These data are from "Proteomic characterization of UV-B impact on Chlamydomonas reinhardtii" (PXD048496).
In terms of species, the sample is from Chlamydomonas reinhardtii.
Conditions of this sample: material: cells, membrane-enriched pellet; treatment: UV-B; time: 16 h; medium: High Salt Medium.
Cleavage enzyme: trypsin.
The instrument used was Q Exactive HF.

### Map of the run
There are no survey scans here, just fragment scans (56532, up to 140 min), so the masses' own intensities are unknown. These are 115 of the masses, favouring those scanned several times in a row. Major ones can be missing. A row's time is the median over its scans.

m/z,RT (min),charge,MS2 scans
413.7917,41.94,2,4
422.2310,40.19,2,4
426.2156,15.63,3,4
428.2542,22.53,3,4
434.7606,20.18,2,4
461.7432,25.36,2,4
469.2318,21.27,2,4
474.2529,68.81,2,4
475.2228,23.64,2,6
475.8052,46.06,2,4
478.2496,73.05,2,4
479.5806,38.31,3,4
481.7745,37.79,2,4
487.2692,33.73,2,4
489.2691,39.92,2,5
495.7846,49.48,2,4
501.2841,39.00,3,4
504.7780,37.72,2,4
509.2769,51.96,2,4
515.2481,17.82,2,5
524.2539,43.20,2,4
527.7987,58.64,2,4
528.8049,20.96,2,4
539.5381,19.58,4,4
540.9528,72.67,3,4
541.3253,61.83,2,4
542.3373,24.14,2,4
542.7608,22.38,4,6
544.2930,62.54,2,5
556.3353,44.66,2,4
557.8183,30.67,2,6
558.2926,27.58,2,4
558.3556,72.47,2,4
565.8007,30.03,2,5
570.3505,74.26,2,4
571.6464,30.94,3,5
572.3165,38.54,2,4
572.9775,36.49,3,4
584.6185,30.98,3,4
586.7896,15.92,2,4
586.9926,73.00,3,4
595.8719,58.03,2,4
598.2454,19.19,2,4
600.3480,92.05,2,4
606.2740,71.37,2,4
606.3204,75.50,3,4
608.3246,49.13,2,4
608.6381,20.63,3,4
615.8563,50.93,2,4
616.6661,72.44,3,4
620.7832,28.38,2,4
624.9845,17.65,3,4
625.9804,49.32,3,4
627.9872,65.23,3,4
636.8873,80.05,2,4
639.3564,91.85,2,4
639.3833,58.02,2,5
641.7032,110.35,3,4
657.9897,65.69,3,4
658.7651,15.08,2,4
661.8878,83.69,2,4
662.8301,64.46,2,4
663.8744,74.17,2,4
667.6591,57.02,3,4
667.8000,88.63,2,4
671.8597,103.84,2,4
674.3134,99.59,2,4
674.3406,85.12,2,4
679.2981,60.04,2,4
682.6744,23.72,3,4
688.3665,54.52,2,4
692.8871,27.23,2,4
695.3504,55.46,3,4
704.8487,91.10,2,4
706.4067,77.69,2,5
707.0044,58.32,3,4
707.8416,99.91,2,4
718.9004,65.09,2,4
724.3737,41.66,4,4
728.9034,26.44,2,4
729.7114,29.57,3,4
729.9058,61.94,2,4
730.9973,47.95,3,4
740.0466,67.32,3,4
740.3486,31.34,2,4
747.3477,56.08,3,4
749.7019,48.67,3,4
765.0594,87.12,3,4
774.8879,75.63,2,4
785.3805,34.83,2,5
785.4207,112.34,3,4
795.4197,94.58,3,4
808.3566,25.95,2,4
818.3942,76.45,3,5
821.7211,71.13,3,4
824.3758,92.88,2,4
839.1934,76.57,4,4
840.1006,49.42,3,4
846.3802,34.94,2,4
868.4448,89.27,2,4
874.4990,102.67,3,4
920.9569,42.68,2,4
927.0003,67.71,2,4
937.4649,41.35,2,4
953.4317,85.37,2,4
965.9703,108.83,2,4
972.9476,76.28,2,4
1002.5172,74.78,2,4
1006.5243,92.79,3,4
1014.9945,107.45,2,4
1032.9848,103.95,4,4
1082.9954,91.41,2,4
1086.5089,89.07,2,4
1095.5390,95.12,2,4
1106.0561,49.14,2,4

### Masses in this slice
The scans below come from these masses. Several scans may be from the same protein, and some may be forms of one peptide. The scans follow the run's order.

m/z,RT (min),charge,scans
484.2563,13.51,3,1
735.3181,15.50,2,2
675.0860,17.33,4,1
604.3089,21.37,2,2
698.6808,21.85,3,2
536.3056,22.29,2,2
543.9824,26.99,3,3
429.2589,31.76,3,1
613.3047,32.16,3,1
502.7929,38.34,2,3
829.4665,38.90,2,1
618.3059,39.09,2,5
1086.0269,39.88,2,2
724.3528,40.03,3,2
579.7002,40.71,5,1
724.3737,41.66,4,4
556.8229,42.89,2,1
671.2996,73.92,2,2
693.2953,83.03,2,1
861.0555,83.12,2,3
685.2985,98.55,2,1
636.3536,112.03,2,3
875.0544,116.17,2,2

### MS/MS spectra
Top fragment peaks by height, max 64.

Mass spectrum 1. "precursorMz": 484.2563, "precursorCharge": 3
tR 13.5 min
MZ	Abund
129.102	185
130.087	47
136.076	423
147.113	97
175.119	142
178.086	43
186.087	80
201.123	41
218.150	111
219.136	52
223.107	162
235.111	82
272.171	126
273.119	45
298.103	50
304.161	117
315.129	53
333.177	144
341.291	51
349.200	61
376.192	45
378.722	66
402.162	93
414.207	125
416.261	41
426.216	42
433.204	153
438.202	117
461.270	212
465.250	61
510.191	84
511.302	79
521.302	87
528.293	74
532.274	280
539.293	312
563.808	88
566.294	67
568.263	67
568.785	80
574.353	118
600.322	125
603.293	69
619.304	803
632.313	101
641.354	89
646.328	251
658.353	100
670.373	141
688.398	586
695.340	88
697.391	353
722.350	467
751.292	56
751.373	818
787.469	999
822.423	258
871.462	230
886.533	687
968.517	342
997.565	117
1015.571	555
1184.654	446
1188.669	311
First choice: YSGQEVVNLKGEK (prob. 99%)
From: Elongation factor Tu, chloroplastic (CHLRE_12g498600v5, A0A2K3D3E1)
Fragment ions: 147.11: y1; 333.18: y3; 461.27: y4; 574.35: y5; 688.40: y6; 787.47: y7; 886.53: y8; 1015.57: y9; 129.10: y1-H2O; 130.09: y1-NH3; 997.57: y9-H2O; 563.81: y10-NH3^2+; 223.11: a2; 273.12: internal-SGQ; 315.13: internal-GQE; 402.16: internal-SGQE; 136.08: imm(Y)

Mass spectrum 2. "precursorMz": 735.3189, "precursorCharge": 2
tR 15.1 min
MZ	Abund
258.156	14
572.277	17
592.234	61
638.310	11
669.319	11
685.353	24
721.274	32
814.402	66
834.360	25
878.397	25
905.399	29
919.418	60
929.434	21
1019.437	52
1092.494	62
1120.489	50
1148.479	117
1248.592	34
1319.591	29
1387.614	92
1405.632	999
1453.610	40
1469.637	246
First choice: (fo)-ERYDEIANEM(ox)R (prob. 50%)
From: Elongation factor Tu, chloroplastic (CHLRE_12g498600v5, A0A2K3D3E1), if the peptide is right
Fragment ions: 878.40: y7; 592.23: b4; 721.27: b5; 834.36: b6; 905.40: b7; 1019.44: b8; 1148.48: b9; 258.16: y2-CH4SO; 572.28: y5-CH4SO; 814.40: y7-CH4SO; 1092.49: y9-CH4SO; 1248.59: y10-CH4SO; 1120.49: a9

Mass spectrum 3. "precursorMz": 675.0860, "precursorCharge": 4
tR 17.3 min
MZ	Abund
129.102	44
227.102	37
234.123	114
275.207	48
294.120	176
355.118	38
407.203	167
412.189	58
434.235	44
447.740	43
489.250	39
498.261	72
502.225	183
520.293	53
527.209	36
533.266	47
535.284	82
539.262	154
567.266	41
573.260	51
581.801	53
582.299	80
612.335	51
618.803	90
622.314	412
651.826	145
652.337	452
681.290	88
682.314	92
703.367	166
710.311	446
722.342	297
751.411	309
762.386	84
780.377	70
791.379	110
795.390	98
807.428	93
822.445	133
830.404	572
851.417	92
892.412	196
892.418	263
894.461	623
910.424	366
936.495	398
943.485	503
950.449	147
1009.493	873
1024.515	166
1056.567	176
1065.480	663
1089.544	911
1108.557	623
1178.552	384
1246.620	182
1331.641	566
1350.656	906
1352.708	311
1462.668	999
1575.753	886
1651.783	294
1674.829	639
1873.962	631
First choice: (ac)-SEGKEHLSIVIC(cam)GHVDSGKSTTTGR (prob. 99%)
From: Elongation factor Tu, chloroplastic (CHLRE_12g498600v5, A0A2K3D3E1)
Fragment ions: 434.24: y4; 535.28: y5; 622.31: y6; 807.43: y8; 894.46: y9; 447.74: y9^2+; 1009.49: y10; 1108.56: y11; 651.83: y13^2+; 1462.67: y14; 1575.75: y15; 1674.83: y16; 710.31: b6; 910.42: b8; 795.39: b14^2+; 892.42: b8-H2O; 682.31: a6; 355.12: internal-C(cam)GH

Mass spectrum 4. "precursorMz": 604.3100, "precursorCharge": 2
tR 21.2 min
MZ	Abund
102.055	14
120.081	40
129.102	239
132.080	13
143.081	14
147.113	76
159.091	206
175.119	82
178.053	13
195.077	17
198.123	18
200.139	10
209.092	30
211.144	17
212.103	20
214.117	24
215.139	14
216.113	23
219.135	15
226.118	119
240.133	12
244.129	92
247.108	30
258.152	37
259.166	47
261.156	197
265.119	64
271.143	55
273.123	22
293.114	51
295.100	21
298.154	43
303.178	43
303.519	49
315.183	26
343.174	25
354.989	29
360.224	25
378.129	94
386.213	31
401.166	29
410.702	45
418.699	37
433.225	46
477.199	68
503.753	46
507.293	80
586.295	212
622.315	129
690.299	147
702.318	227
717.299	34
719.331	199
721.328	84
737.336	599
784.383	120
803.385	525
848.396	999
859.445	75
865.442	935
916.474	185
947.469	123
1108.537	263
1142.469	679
First choice: VGWKDDFVNK (prob. 99%)
From: Elongation factor Tu, chloroplastic (CHLRE_12g498600v5, A0A2K3D3E1)
Fragment ions: 147.11: y1; 261.16: y2; 360.22: y3; 507.29: y4; 622.32: y5; 737.34: y6; 865.44: y7; 433.23: y7^2+; 1108.54: y9; 343.17: b3; 586.30: b5; 848.40: b7; 947.47: b8; 244.13: y2-NH3; 719.33: y6-H2O; 129.10: a2; 315.18: a3; 214.12: internal-VN; 378.13: internal-DDF; 477.20: internal-DDFV; 120.08: imm(F); 159.09: imm(W)

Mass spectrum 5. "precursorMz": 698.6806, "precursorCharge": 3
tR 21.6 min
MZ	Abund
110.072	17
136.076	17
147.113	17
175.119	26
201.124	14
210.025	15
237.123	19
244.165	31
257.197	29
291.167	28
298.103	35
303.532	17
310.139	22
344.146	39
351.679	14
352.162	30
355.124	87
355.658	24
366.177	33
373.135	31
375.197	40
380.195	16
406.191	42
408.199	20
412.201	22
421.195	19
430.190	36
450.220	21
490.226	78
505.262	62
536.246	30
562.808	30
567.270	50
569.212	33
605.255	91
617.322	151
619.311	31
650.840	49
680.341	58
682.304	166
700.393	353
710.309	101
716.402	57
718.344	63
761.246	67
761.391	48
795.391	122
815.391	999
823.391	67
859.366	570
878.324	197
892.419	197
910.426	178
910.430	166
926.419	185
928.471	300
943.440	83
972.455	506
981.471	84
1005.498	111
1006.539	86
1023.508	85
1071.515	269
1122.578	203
Relative to scan 3, this peptide measures about 603.29 Da lighter. The peaks in common include that scan's b6, b8 and b14^2+. Moved by the same mass: that scan's y9 to 291.17 (y3 here), y10 to 406.19 (y4 here), y11 to 505.26 (y5 here), y14 to 859.37 (y8 here), y15 to 972.46 (y9 here).
First choice: (ac)-SEGKEHLSIVIC(cam)GHVDSGK (prob. 99%)
From: Elongation factor Tu, chloroplastic (CHLRE_12g498600v5, A0A2K3D3E1)
Fragment ions: 147.11: y1; 291.17: y3; 406.19: y4; 505.26: y5; 859.37: y8; 430.19: y8^2+; 972.46: y9; 1071.52: y10; 761.39: y14^2+; 710.31: b6; 355.66: b6^2+; 823.39: b7; 412.20: b7^2+; 910.43: b8; 1023.51: b9; 1122.58: b10; 795.39: b14^2+; 298.10: b3-H2O; 892.42: b8-H2O; 1005.50: b9-H2O; 718.34: b13-NH3^2+; 201.12: internal-LS; 352.16: internal-HVD; 380.20: internal-EHL; 110.07: imm(H)

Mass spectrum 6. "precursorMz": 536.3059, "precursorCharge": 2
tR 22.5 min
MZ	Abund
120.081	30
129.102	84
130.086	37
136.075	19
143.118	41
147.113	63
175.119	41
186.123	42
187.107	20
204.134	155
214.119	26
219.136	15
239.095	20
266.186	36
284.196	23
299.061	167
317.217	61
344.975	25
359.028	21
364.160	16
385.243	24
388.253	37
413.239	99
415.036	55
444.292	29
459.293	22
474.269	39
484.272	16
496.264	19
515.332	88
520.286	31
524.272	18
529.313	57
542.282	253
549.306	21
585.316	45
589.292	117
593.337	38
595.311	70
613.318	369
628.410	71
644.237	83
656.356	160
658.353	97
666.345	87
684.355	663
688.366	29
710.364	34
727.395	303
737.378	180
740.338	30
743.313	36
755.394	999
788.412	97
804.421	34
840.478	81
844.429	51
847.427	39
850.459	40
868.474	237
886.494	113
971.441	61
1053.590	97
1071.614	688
First choice: (ac)-LKEEAAALGK (prob. 90%)
From: Elongation factor Tu, chloroplastic (CHLRE_12g498600v5, A0A2K3D3E1)
Fragment ions: 147.11: y1; 204.13: y2; 317.22: y3; 388.25: y4; 459.29: y5; 788.41: y8; 284.20: b2; 413.24: b3; 542.28: b4; 613.32: b5; 684.36: b6; 755.39: b7; 868.47: b8; 129.10: y1-H2O; 130.09: y1-NH3; 186.12: y2-H2O; 187.11: y2-NH3; 266.19: b2-H2O; 524.27: b4-H2O; 595.31: b5-H2O; 666.35: b6-H2O; 737.38: b7-H2O; 850.46: b8-H2O; 385.24: a3; 656.36: a6; 727.40: a7; 840.48: a8; 214.12: internal-AAA

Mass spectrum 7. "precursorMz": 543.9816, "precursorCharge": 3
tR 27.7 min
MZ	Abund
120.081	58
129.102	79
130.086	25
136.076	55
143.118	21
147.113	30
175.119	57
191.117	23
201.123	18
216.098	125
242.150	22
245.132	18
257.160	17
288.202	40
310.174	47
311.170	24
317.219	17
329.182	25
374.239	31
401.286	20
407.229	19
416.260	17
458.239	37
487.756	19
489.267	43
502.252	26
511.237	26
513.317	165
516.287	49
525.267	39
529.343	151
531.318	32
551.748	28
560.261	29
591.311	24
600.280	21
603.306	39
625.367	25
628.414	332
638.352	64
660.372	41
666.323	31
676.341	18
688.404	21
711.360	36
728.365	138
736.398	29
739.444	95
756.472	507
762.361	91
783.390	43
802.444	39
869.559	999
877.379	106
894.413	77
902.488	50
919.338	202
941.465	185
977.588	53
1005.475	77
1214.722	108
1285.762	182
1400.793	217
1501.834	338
First choice: KTDAPLRLPISGAYK (prob. 99%)
From: Elongation factor Tu, chloroplastic (CHLRE_12g498600v5, A0A2K3D3E1)
Fragment ions: 147.11: y1; 310.17: y2; 525.27: y5; 638.35: y6; 1214.72: y11; 1285.76: y12; 1400.79: y13; 1501.83: y14; 625.37: b12^2+; 129.10: y1-H2O; 130.09: y1-NH3; 311.17: y6-NH3^2+; 136.08: imm(Y)
Apparently also in the isolation window: SQLQVQIIR [z=2] - 175.12: y1; 216.10: b2; 288.20: y2; 329.18: b3; 401.29: y3; 529.34: y4; 628.41: y5; 756.47: y6; 869.56: y7

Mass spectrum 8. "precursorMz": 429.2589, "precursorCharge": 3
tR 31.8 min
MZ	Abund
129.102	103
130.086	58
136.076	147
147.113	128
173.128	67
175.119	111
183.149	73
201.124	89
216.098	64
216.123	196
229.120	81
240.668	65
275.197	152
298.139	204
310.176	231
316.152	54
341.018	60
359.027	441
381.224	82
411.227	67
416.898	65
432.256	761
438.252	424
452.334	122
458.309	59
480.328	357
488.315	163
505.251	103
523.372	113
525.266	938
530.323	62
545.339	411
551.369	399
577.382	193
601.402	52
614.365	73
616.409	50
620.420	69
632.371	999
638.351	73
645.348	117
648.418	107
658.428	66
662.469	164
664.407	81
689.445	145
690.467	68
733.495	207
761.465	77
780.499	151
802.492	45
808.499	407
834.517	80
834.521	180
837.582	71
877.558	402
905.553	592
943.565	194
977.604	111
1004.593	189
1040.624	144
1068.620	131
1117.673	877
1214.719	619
Compared with scan 7, the neutral mass is about 344.17 Da lighter. Recurring here: that scan's y1, y2, y5, y6 and y11.
First choice: APLRLPISGAYK (prob. 99%)
From: Elongation factor Tu, chloroplastic (CHLRE_12g498600v5, A0A2K3D3E1)
Fragment ions: 147.11: y1; 310.18: y2; 525.27: y5; 638.35: y6; 1004.59: y9; 1117.67: y10; 1214.72: y11; 551.37: b5; 648.42: b6; 905.55: b9; 129.10: y1-H2O; 130.09: y1-NH3; 523.37: a5; 620.42: a6; 877.56: a9; 216.10: internal-SGA; 480.33: internal-PLRL; 577.38: internal-PLRLP; 690.47: internal-PLRLPI; 136.08: imm(Y)

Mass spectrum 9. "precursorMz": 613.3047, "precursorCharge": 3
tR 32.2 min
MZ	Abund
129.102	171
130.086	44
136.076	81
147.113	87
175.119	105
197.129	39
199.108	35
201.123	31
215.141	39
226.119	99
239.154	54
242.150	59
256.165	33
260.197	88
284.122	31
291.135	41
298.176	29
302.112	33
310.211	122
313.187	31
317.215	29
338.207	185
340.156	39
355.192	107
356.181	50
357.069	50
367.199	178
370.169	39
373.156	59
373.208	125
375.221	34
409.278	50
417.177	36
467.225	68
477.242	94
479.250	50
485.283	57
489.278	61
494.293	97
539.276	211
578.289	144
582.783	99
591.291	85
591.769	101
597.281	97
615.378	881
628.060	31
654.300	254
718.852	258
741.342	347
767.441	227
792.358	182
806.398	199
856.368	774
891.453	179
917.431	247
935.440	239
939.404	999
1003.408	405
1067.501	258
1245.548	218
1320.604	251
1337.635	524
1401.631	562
First choice: (pyro)-QLIVGVNKM(ox)DSDTAGYK (prob. 99%)
From: Elongation factor Tu, chloroplastic (CHLRE_12g498600v5, A0A2K3D3E1)
Fragment ions: 147.11: y1; 367.20: y3; 539.28: y5; 654.30: y6; 741.34: y7; 856.37: y8; 1003.41: y9; 1245.55: y11; 1401.63: y13; 338.21: b3; 494.29: b5; 129.10: y1-H2O; 130.09: y1-NH3; 939.40: y9-CH4SO; 1067.50: y10-CH4SO; 1337.64: y13-CH4SO; 197.13: a2; 310.21: a3; 256.17: internal-VGV; 136.08: imm(Y)

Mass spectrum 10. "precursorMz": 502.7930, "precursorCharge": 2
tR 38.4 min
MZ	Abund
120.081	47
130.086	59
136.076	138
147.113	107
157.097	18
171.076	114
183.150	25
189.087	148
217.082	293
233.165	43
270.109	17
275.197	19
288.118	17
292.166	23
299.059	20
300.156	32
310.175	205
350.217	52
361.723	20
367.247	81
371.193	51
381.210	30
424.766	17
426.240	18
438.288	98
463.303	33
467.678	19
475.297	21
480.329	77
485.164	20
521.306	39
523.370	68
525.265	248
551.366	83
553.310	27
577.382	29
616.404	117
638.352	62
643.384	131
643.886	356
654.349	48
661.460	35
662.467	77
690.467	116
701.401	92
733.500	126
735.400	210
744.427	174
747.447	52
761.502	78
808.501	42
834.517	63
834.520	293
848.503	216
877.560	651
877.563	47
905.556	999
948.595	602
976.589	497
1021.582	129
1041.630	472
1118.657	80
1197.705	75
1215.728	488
Against scan 8, this peptide measures about 281.18 Da lighter. Recurring here: scan 8's y1, y2, y5 and y6.
First choice: RLPISGAYK (prob. 90%)
From: Elongation factor Tu, chloroplastic (CHLRE_12g498600v5, A0A2K3D3E1)
Fragment ions: 147.11: y1; 310.18: y2; 381.21: y3; 525.27: y5; 638.35: y6; 735.40: y7; 848.50: y8; 367.25: b3; 480.33: b4; 130.09: y1-NH3; 292.17: y2-H2O; 350.22: b3-NH3; 463.30: b4-NH3; 136.08: imm(Y)

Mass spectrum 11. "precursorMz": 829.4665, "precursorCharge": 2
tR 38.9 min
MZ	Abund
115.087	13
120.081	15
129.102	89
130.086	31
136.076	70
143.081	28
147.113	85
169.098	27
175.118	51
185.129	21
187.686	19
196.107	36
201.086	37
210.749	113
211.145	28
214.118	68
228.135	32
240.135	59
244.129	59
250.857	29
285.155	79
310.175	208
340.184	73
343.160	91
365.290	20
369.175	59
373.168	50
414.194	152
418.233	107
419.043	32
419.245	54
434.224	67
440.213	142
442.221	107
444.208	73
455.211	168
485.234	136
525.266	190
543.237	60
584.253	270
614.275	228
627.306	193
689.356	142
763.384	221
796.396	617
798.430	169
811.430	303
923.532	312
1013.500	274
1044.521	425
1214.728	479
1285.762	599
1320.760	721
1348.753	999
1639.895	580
First choice: (fo)-KTDAPLRLPISGAYK (prob. 15%) / K(fo)TDAPLRLPISGAYK (prob. 15%) / KT(fo)DAPLRLPISGAYK (prob. 10%)
From: Elongation factor Tu, chloroplastic (CHLRE_12g498600v5, A0A2K3D3E1), if the peptide is right
Fragment ions (best match): 147.11: y1; 310.18: y2; 525.27: y5; 1214.73: y11; 1285.76: y12; 373.17: b3; 444.21: b4; 923.53: b8; 1348.75: b13; 130.09: y1-NH3; 240.14: b2-H2O; 129.10: a1; 1320.76: a13; 136.08: imm(Y)

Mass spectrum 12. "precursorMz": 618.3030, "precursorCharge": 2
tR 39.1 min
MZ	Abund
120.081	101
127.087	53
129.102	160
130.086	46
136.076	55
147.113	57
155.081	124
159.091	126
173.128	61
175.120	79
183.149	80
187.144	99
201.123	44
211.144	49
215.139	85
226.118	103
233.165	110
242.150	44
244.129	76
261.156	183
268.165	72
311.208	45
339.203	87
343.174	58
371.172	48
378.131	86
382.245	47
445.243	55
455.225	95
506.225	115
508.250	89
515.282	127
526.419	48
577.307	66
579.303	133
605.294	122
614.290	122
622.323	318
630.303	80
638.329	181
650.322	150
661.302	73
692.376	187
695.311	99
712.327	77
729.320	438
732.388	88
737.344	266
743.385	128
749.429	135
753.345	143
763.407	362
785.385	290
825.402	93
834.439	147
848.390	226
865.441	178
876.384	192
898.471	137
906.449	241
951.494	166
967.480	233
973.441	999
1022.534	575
Against scan 4, the neutral mass is about 27.99 Da heavier. Recurring here: that scan's y1, y2, y5, y6 and y7. Shifted by that mass: that scan's b5 to 614.29, b7 to 876.38.
First choice: (fo)-VGWKDDFVNK (prob. 85%)
From: Elongation factor Tu, chloroplastic (CHLRE_12g498600v5, A0A2K3D3E1)
Fragment ions: 147.11: y1; 261.16: y2; 622.32: y5; 737.34: y6; 865.44: y7; 371.17: b3; 614.29: b5; 729.32: b6; 876.38: b7; 129.10: y1-H2O; 130.09: y1-NH3; 244.13: y2-NH3; 605.29: y5-NH3; 343.17: a3; 848.39: a7; 378.13: internal-DDF; 506.23: internal-KDDF; 120.08: imm(F); 159.09: imm(W)

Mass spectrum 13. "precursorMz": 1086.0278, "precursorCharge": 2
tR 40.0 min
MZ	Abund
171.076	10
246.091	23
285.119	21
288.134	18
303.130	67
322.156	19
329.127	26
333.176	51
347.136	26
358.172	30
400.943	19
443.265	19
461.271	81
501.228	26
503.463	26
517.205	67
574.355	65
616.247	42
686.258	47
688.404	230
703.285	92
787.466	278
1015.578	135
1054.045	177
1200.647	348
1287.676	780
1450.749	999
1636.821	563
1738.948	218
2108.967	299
Compared with scan 1, this peptide measures about 720.29 Da heavier. The peaks in common include scan 1's y3, y4, y5, y6, y7 and y9.
First choice: STNMTWYSGQEVVNLKGEK (prob. 99%)
From: Elongation factor Tu, chloroplastic (CHLRE_12g498600v5, A0A2K3D3E1)
Fragment ions: 333.18: y3; 461.27: y4; 574.36: y5; 688.40: y6; 787.47: y7; 1015.58: y9; 1200.65: y11; 1287.68: y12; 1450.75: y13; 1636.82: y14; 303.13: b3; 443.27: y4-H2O; 171.08: b2-H2O; 285.12: b3-H2O; 517.21: b5-H2O; 703.29: b6-H2O; 246.09: internal-NM; 288.13: internal-TW; 329.13: internal-TNM-H2O; 347.14: internal-TNM

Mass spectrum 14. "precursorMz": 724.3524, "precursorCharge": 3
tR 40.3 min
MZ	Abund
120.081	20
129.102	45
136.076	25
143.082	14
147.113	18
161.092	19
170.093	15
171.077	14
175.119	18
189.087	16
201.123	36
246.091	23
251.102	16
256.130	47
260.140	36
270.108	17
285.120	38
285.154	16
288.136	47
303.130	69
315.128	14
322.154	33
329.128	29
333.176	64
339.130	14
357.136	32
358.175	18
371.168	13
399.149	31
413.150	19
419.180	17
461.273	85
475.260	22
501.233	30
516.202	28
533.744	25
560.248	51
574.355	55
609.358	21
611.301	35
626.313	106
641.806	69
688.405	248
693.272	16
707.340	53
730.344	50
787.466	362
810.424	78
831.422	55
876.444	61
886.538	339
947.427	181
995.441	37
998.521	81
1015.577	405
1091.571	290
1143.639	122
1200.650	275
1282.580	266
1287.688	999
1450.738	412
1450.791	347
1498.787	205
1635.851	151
Same neutral mass as scan 13, in a different charge state and at about the same time. Recurring here: that scan's y4, y5, y6, y7, y9, y11, y12 and y13.
First choice: STNMTWYSGQEVVNLKGEK (prob. 99%)
From: Elongation factor Tu, chloroplastic (CHLRE_12g498600v5, A0A2K3D3E1)
Fragment ions: 147.11: y1; 333.18: y3; 461.27: y4; 574.36: y5; 688.41: y6; 787.47: y7; 886.54: y8; 1015.58: y9; 1143.64: y10; 1200.65: y11; 1287.69: y12; 1450.74: y13; 189.09: b2; 303.13: b3; 129.10: y1-H2O; 171.08: b2-H2O; 285.12: b3-H2O; 161.09: a2; 246.09: internal-NM; 251.10: internal-YS; 260.14: internal-TW-CO; 288.14: internal-TW; 315.13: internal-GQE; 136.08: imm(Y)

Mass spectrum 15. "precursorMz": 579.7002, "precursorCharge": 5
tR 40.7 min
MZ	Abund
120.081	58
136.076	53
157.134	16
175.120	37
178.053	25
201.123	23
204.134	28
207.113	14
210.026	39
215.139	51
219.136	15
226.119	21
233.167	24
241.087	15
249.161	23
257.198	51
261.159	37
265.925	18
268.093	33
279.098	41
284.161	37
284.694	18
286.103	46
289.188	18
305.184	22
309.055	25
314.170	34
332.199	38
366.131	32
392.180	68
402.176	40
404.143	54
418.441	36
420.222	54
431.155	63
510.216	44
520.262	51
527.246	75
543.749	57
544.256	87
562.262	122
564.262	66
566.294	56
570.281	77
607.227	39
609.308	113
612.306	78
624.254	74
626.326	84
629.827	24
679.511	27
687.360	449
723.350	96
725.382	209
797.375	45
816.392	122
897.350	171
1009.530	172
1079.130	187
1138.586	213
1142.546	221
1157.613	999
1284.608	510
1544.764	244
First choice: VEQGVVKPGDEVIFLPTHTTANPC(cam)TGK (prob. 90%)
From: Elongation factor Tu, chloroplastic (CHLRE_12g498600v5, A0A2K3D3E1)
Fragment ions: 204.13: y2; 305.18: y3; 562.26: y5; 543.75: y10^2+; 1284.61: y12; 1544.76: y14; 1009.53: b10; 1138.59: b11; 544.26: y5-H2O; 201.12: a2; 120.08: imm(F)

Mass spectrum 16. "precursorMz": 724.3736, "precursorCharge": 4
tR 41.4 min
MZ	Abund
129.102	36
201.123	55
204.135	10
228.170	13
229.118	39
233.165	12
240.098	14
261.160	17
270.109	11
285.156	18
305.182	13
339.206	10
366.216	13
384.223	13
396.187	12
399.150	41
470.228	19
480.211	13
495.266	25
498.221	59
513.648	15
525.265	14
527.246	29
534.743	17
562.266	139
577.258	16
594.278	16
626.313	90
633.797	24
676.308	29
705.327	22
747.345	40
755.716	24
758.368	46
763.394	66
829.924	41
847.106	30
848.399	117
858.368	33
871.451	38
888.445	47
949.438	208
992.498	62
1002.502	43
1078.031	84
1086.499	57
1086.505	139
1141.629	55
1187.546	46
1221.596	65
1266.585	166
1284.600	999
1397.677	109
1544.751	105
Same neutral mass as scan 15, in a different charge state. Recurring here: scan 15's y2, y3, y5, y12 and y14.
First choice: VEQGVVKPGDEVIFLPTHTTANPC(cam)TGK (prob. 99%)
From: Elongation factor Tu, chloroplastic (CHLRE_12g498600v5, A0A2K3D3E1)
Fragment ions: 204.14: y2; 305.18: y3; 562.27: y5; 676.31: y6; 747.35: y7; 848.40: y8; 949.44: y9; 1086.50: y10; 1187.55: y11; 594.28: y11^2+; 1284.60: y12; 1397.68: y13; 1544.75: y14; 1078.03: y20^2+; 229.12: b2; 129.10: y1-H2O; 534.74: y10-H2O^2+; 1266.59: y12-H2O; 633.80: y12-H2O^2+; 396.19: b4-H2O; 992.50: b10-NH3; 201.12: a2; 228.17: internal-VK; 233.17: internal-IF-CO; 261.16: internal-IF; 270.11: internal-PGD; 285.16: internal-QGV; 384.22: internal-QGVV; 399.15: internal-PGDE; 498.22: internal-PGDEV

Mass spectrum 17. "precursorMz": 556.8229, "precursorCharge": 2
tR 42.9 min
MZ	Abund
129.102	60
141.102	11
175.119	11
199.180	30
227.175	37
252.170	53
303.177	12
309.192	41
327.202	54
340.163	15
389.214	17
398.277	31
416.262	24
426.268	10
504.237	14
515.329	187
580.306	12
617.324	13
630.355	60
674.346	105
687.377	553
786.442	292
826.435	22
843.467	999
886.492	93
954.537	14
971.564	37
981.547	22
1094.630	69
First choice: (fo)-IKGVGDVLAGR (prob. 90%)
From: Elongation factor Tu, chloroplastic (CHLRE_12g498600v5, A0A2K3D3E1)
Fragment ions: 175.12: y1; 303.18: y3; 416.26: y4; 515.33: y5; 630.36: y6; 687.38: y7; 786.44: y8; 843.47: y9; 971.56: y10; 327.20: b3; 426.27: b4; 826.44: y9-NH3; 954.54: y10-NH3; 252.17: b2-H2O; 309.19: b3-H2O; 580.31: b6-H2O; 398.28: a4

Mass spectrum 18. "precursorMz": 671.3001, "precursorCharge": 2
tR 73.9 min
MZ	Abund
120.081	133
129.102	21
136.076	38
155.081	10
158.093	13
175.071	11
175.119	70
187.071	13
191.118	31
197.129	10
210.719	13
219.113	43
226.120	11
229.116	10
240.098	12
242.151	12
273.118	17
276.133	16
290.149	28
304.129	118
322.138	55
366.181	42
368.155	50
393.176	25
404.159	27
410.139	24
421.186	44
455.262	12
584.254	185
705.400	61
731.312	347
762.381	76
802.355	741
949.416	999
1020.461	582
First choice: SSFAFAFYMDR (prob. 99%)
From: Elongation factor Tu, chloroplastic (CHLRE_12g498600v5, A0A2K3D3E1)
Fragment ions: 175.12: y1; 290.15: y2; 421.19: y3; 584.25: y4; 731.31: y5; 802.36: y6; 949.42: y7; 1020.46: y8; 175.07: b2; 322.14: b3; 393.18: b4; 158.09: y1-NH3; 273.12: y2-NH3; 404.16: y3-NH3; 304.13: b3-H2O; 191.12: internal-FA-CO; 219.11: internal-FA; 366.18: internal-FAF; 410.14: internal-YMD; 120.08: imm(F); 136.08: imm(Y)

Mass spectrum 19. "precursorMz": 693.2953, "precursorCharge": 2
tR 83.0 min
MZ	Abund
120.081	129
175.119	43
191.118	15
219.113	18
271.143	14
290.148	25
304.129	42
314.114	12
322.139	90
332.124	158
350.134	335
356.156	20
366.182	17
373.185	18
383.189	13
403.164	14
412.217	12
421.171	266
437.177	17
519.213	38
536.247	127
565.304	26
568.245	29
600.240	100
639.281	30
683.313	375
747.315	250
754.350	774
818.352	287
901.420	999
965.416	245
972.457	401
First choice: (fo)-SSFAFAFYM(ox)DR (prob. 85%)
From: Elongation factor Tu, chloroplastic (CHLRE_12g498600v5, A0A2K3D3E1)
Fragment ions: 175.12: y1; 290.15: y2; 437.18: y3; 600.24: y4; 747.32: y5; 818.35: y6; 965.42: y7; 350.13: b3; 421.17: b4; 568.25: b5; 639.28: b6; 373.19: y3-CH4SO; 536.25: y4-CH4SO; 683.31: y5-CH4SO; 754.35: y6-CH4SO; 901.42: y7-CH4SO; 972.46: y8-CH4SO; 332.12: b3-H2O; 403.16: b4-H2O; 322.14: a3; 191.12: internal-FA-CO; 219.11: internal-FA; 366.18: internal-FAF; 120.08: imm(F)

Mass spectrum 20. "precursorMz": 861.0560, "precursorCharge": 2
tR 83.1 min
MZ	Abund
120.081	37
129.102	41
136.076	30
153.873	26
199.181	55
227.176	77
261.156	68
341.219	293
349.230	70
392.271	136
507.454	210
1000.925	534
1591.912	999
First choice: LINLLGVKQLIVGVNK (prob. 60%)
From: Elongation factor Tu, chloroplastic (CHLRE_12g498600v5, A0A2K3D3E1), if the peptide is right
Fragment ions: 261.16: y2; 227.18: b2; 341.22: b3; 129.10: y1-H2O; 199.18: a2

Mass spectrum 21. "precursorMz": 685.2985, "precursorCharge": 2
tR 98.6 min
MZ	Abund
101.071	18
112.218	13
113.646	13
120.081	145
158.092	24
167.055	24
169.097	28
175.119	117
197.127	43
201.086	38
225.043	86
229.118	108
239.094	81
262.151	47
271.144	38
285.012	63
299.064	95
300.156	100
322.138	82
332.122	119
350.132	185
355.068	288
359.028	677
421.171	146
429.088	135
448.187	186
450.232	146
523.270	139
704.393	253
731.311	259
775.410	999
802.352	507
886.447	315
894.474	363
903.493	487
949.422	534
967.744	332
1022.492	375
Against scan 19, this peptide measures about 15.99 Da lighter. Recurring here: scan 19's b3, b4 and y1. Moved by the same mass: that scan's y5 to 731.31, y6 to 802.35.
First choice: (fo)-SSFAFAFYMDR (prob. 85%)
From: Elongation factor Tu, chloroplastic (CHLRE_12g498600v5, A0A2K3D3E1)
Fragment ions: 175.12: y1; 731.31: y5; 802.35: y6; 350.13: b3; 421.17: b4; 949.42: b8; 158.09: y1-NH3; 332.12: b3-H2O; 322.14: a3; 120.08: imm(F)

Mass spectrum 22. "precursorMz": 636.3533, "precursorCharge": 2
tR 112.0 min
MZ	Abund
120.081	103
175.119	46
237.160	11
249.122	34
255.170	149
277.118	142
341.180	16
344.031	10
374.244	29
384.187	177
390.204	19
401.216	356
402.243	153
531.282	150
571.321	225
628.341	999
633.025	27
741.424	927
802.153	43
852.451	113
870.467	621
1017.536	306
First choice: (fo)-LLFELGGIPER (prob. 90%)
From: Elongation factor Tu, chloroplastic (CHLRE_12g498600v5, A0A2K3D3E1)
Fragment ions: 175.12: y1; 401.22: y3; 571.32: y5; 628.34: y6; 741.42: y7; 870.47: y8; 1017.54: y9; 255.17: b2; 402.24: b3; 531.28: b4; 384.19: y3-NH3; 852.45: y8-H2O; 237.16: b2-H2O; 374.24: a3; 249.12: internal-FE-CO; 277.12: internal-FE; 390.20: internal-LFE; 120.08: imm(F)

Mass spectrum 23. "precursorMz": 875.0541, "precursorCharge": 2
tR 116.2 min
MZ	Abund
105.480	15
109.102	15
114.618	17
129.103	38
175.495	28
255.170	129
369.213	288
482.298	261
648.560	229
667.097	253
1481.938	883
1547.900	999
First choice: (fo)-LINLLGVKQLIVGVNK (prob. 40%)
From: Elongation factor Tu, chloroplastic (CHLRE_12g498600v5, A0A2K3D3E1), if the peptide is right
Fragment ions: 255.17: b2; 369.21: b3; 482.30: b4; 129.10: y1-H2O

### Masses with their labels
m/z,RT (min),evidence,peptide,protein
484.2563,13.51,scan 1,YSGQEVVNLKGEK,"Elongation factor Tu, chloroplastic (A0A2K3D3E1)"
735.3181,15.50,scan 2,(fo)-ERYDEIANEM(ox)R (only a guess),"Elongation factor Tu, chloroplastic (A0A2K3D3E1), if the peptide is right"
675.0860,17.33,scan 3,(ac)-SEGKEHLSIVIC(cam)GHVDSGKSTTTGR,"Elongation factor Tu, chloroplastic (A0A2K3D3E1)"
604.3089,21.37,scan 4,VGWKDDFVNK,"Elongation factor Tu, chloroplastic (A0A2K3D3E1)"
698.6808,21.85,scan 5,(ac)-SEGKEHLSIVIC(cam)GHVDSGK,"Elongation factor Tu, chloroplastic (A0A2K3D3E1)"
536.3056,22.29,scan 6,(ac)-LKEEAAALGK,"Elongation factor Tu, chloroplastic (A0A2K3D3E1)"
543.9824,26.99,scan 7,KTDAPLRLPISGAYK,"Elongation factor Tu, chloroplastic (A0A2K3D3E1)"
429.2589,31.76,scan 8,APLRLPISGAYK,"Elongation factor Tu, chloroplastic (A0A2K3D3E1)"
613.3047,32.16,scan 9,(pyro)-QLIVGVNKM(ox)DSDTAGYK,"Elongation factor Tu, chloroplastic (A0A2K3D3E1)"
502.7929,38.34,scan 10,RLPISGAYK,"Elongation factor Tu, chloroplastic (A0A2K3D3E1)"
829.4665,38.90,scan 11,(fo)-KTDAPLRLPISGAYK (only a guess),"Elongation factor Tu, chloroplastic (A0A2K3D3E1), if the peptide is right"
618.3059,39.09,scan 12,(fo)-VGWKDDFVNK,"Elongation factor Tu, chloroplastic (A0A2K3D3E1)"
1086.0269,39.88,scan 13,STNMTWYSGQEVVNLKGEK,"Elongation factor Tu, chloroplastic (A0A2K3D3E1)"
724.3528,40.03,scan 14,STNMTWYSGQEVVNLKGEK,"Elongation factor Tu, chloroplastic (A0A2K3D3E1)"
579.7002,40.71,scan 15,VEQGVVKPGDEVIFLPTHTTANPC(cam)TGK,"Elongation factor Tu, chloroplastic (A0A2K3D3E1)"
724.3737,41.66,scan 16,VEQGVVKPGDEVIFLPTHTTANPC(cam)TGK,"Elongation factor Tu, chloroplastic (A0A2K3D3E1)"
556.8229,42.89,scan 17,(fo)-IKGVGDVLAGR,"Elongation factor Tu, chloroplastic (A0A2K3D3E1)"
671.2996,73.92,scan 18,SSFAFAFYMDR,"Elongation factor Tu, chloroplastic (A0A2K3D3E1)"
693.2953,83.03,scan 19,(fo)-SSFAFAFYM(ox)DR,"Elongation factor Tu, chloroplastic (A0A2K3D3E1)"
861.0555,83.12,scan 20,LINLLGVKQLIVGVNK (uncertain),"Elongation factor Tu, chloroplastic (A0A2K3D3E1), if the peptide is right"
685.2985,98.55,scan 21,(fo)-SSFAFAFYMDR,"Elongation factor Tu, chloroplastic (A0A2K3D3E1)"
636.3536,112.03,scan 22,(fo)-LLFELGGIPER,"Elongation factor Tu, chloroplastic (A0A2K3D3E1)"
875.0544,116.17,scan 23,(fo)-LINLLGVKQLIVGVNK (only a guess),"Elongation factor Tu, chloroplastic (A0A2K3D3E1), if the peptide is right"

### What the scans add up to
- Scans 1, 3, 4, 5, 6, 7, 8, 9, 10, 12, 13, 14, 15, 16, 17, 18, 19, 21 and 22: 14 peptides of Elongation factor Tu, chloroplastic (CHLRE_12g498600v5, A0A2K3D3E1). These scans cover residues 41-76, 81-101, 193-209, 227-236, 255-273 and 293-345 of its 502 residues. Scans 2, 11, 20 and 23 may belong here too.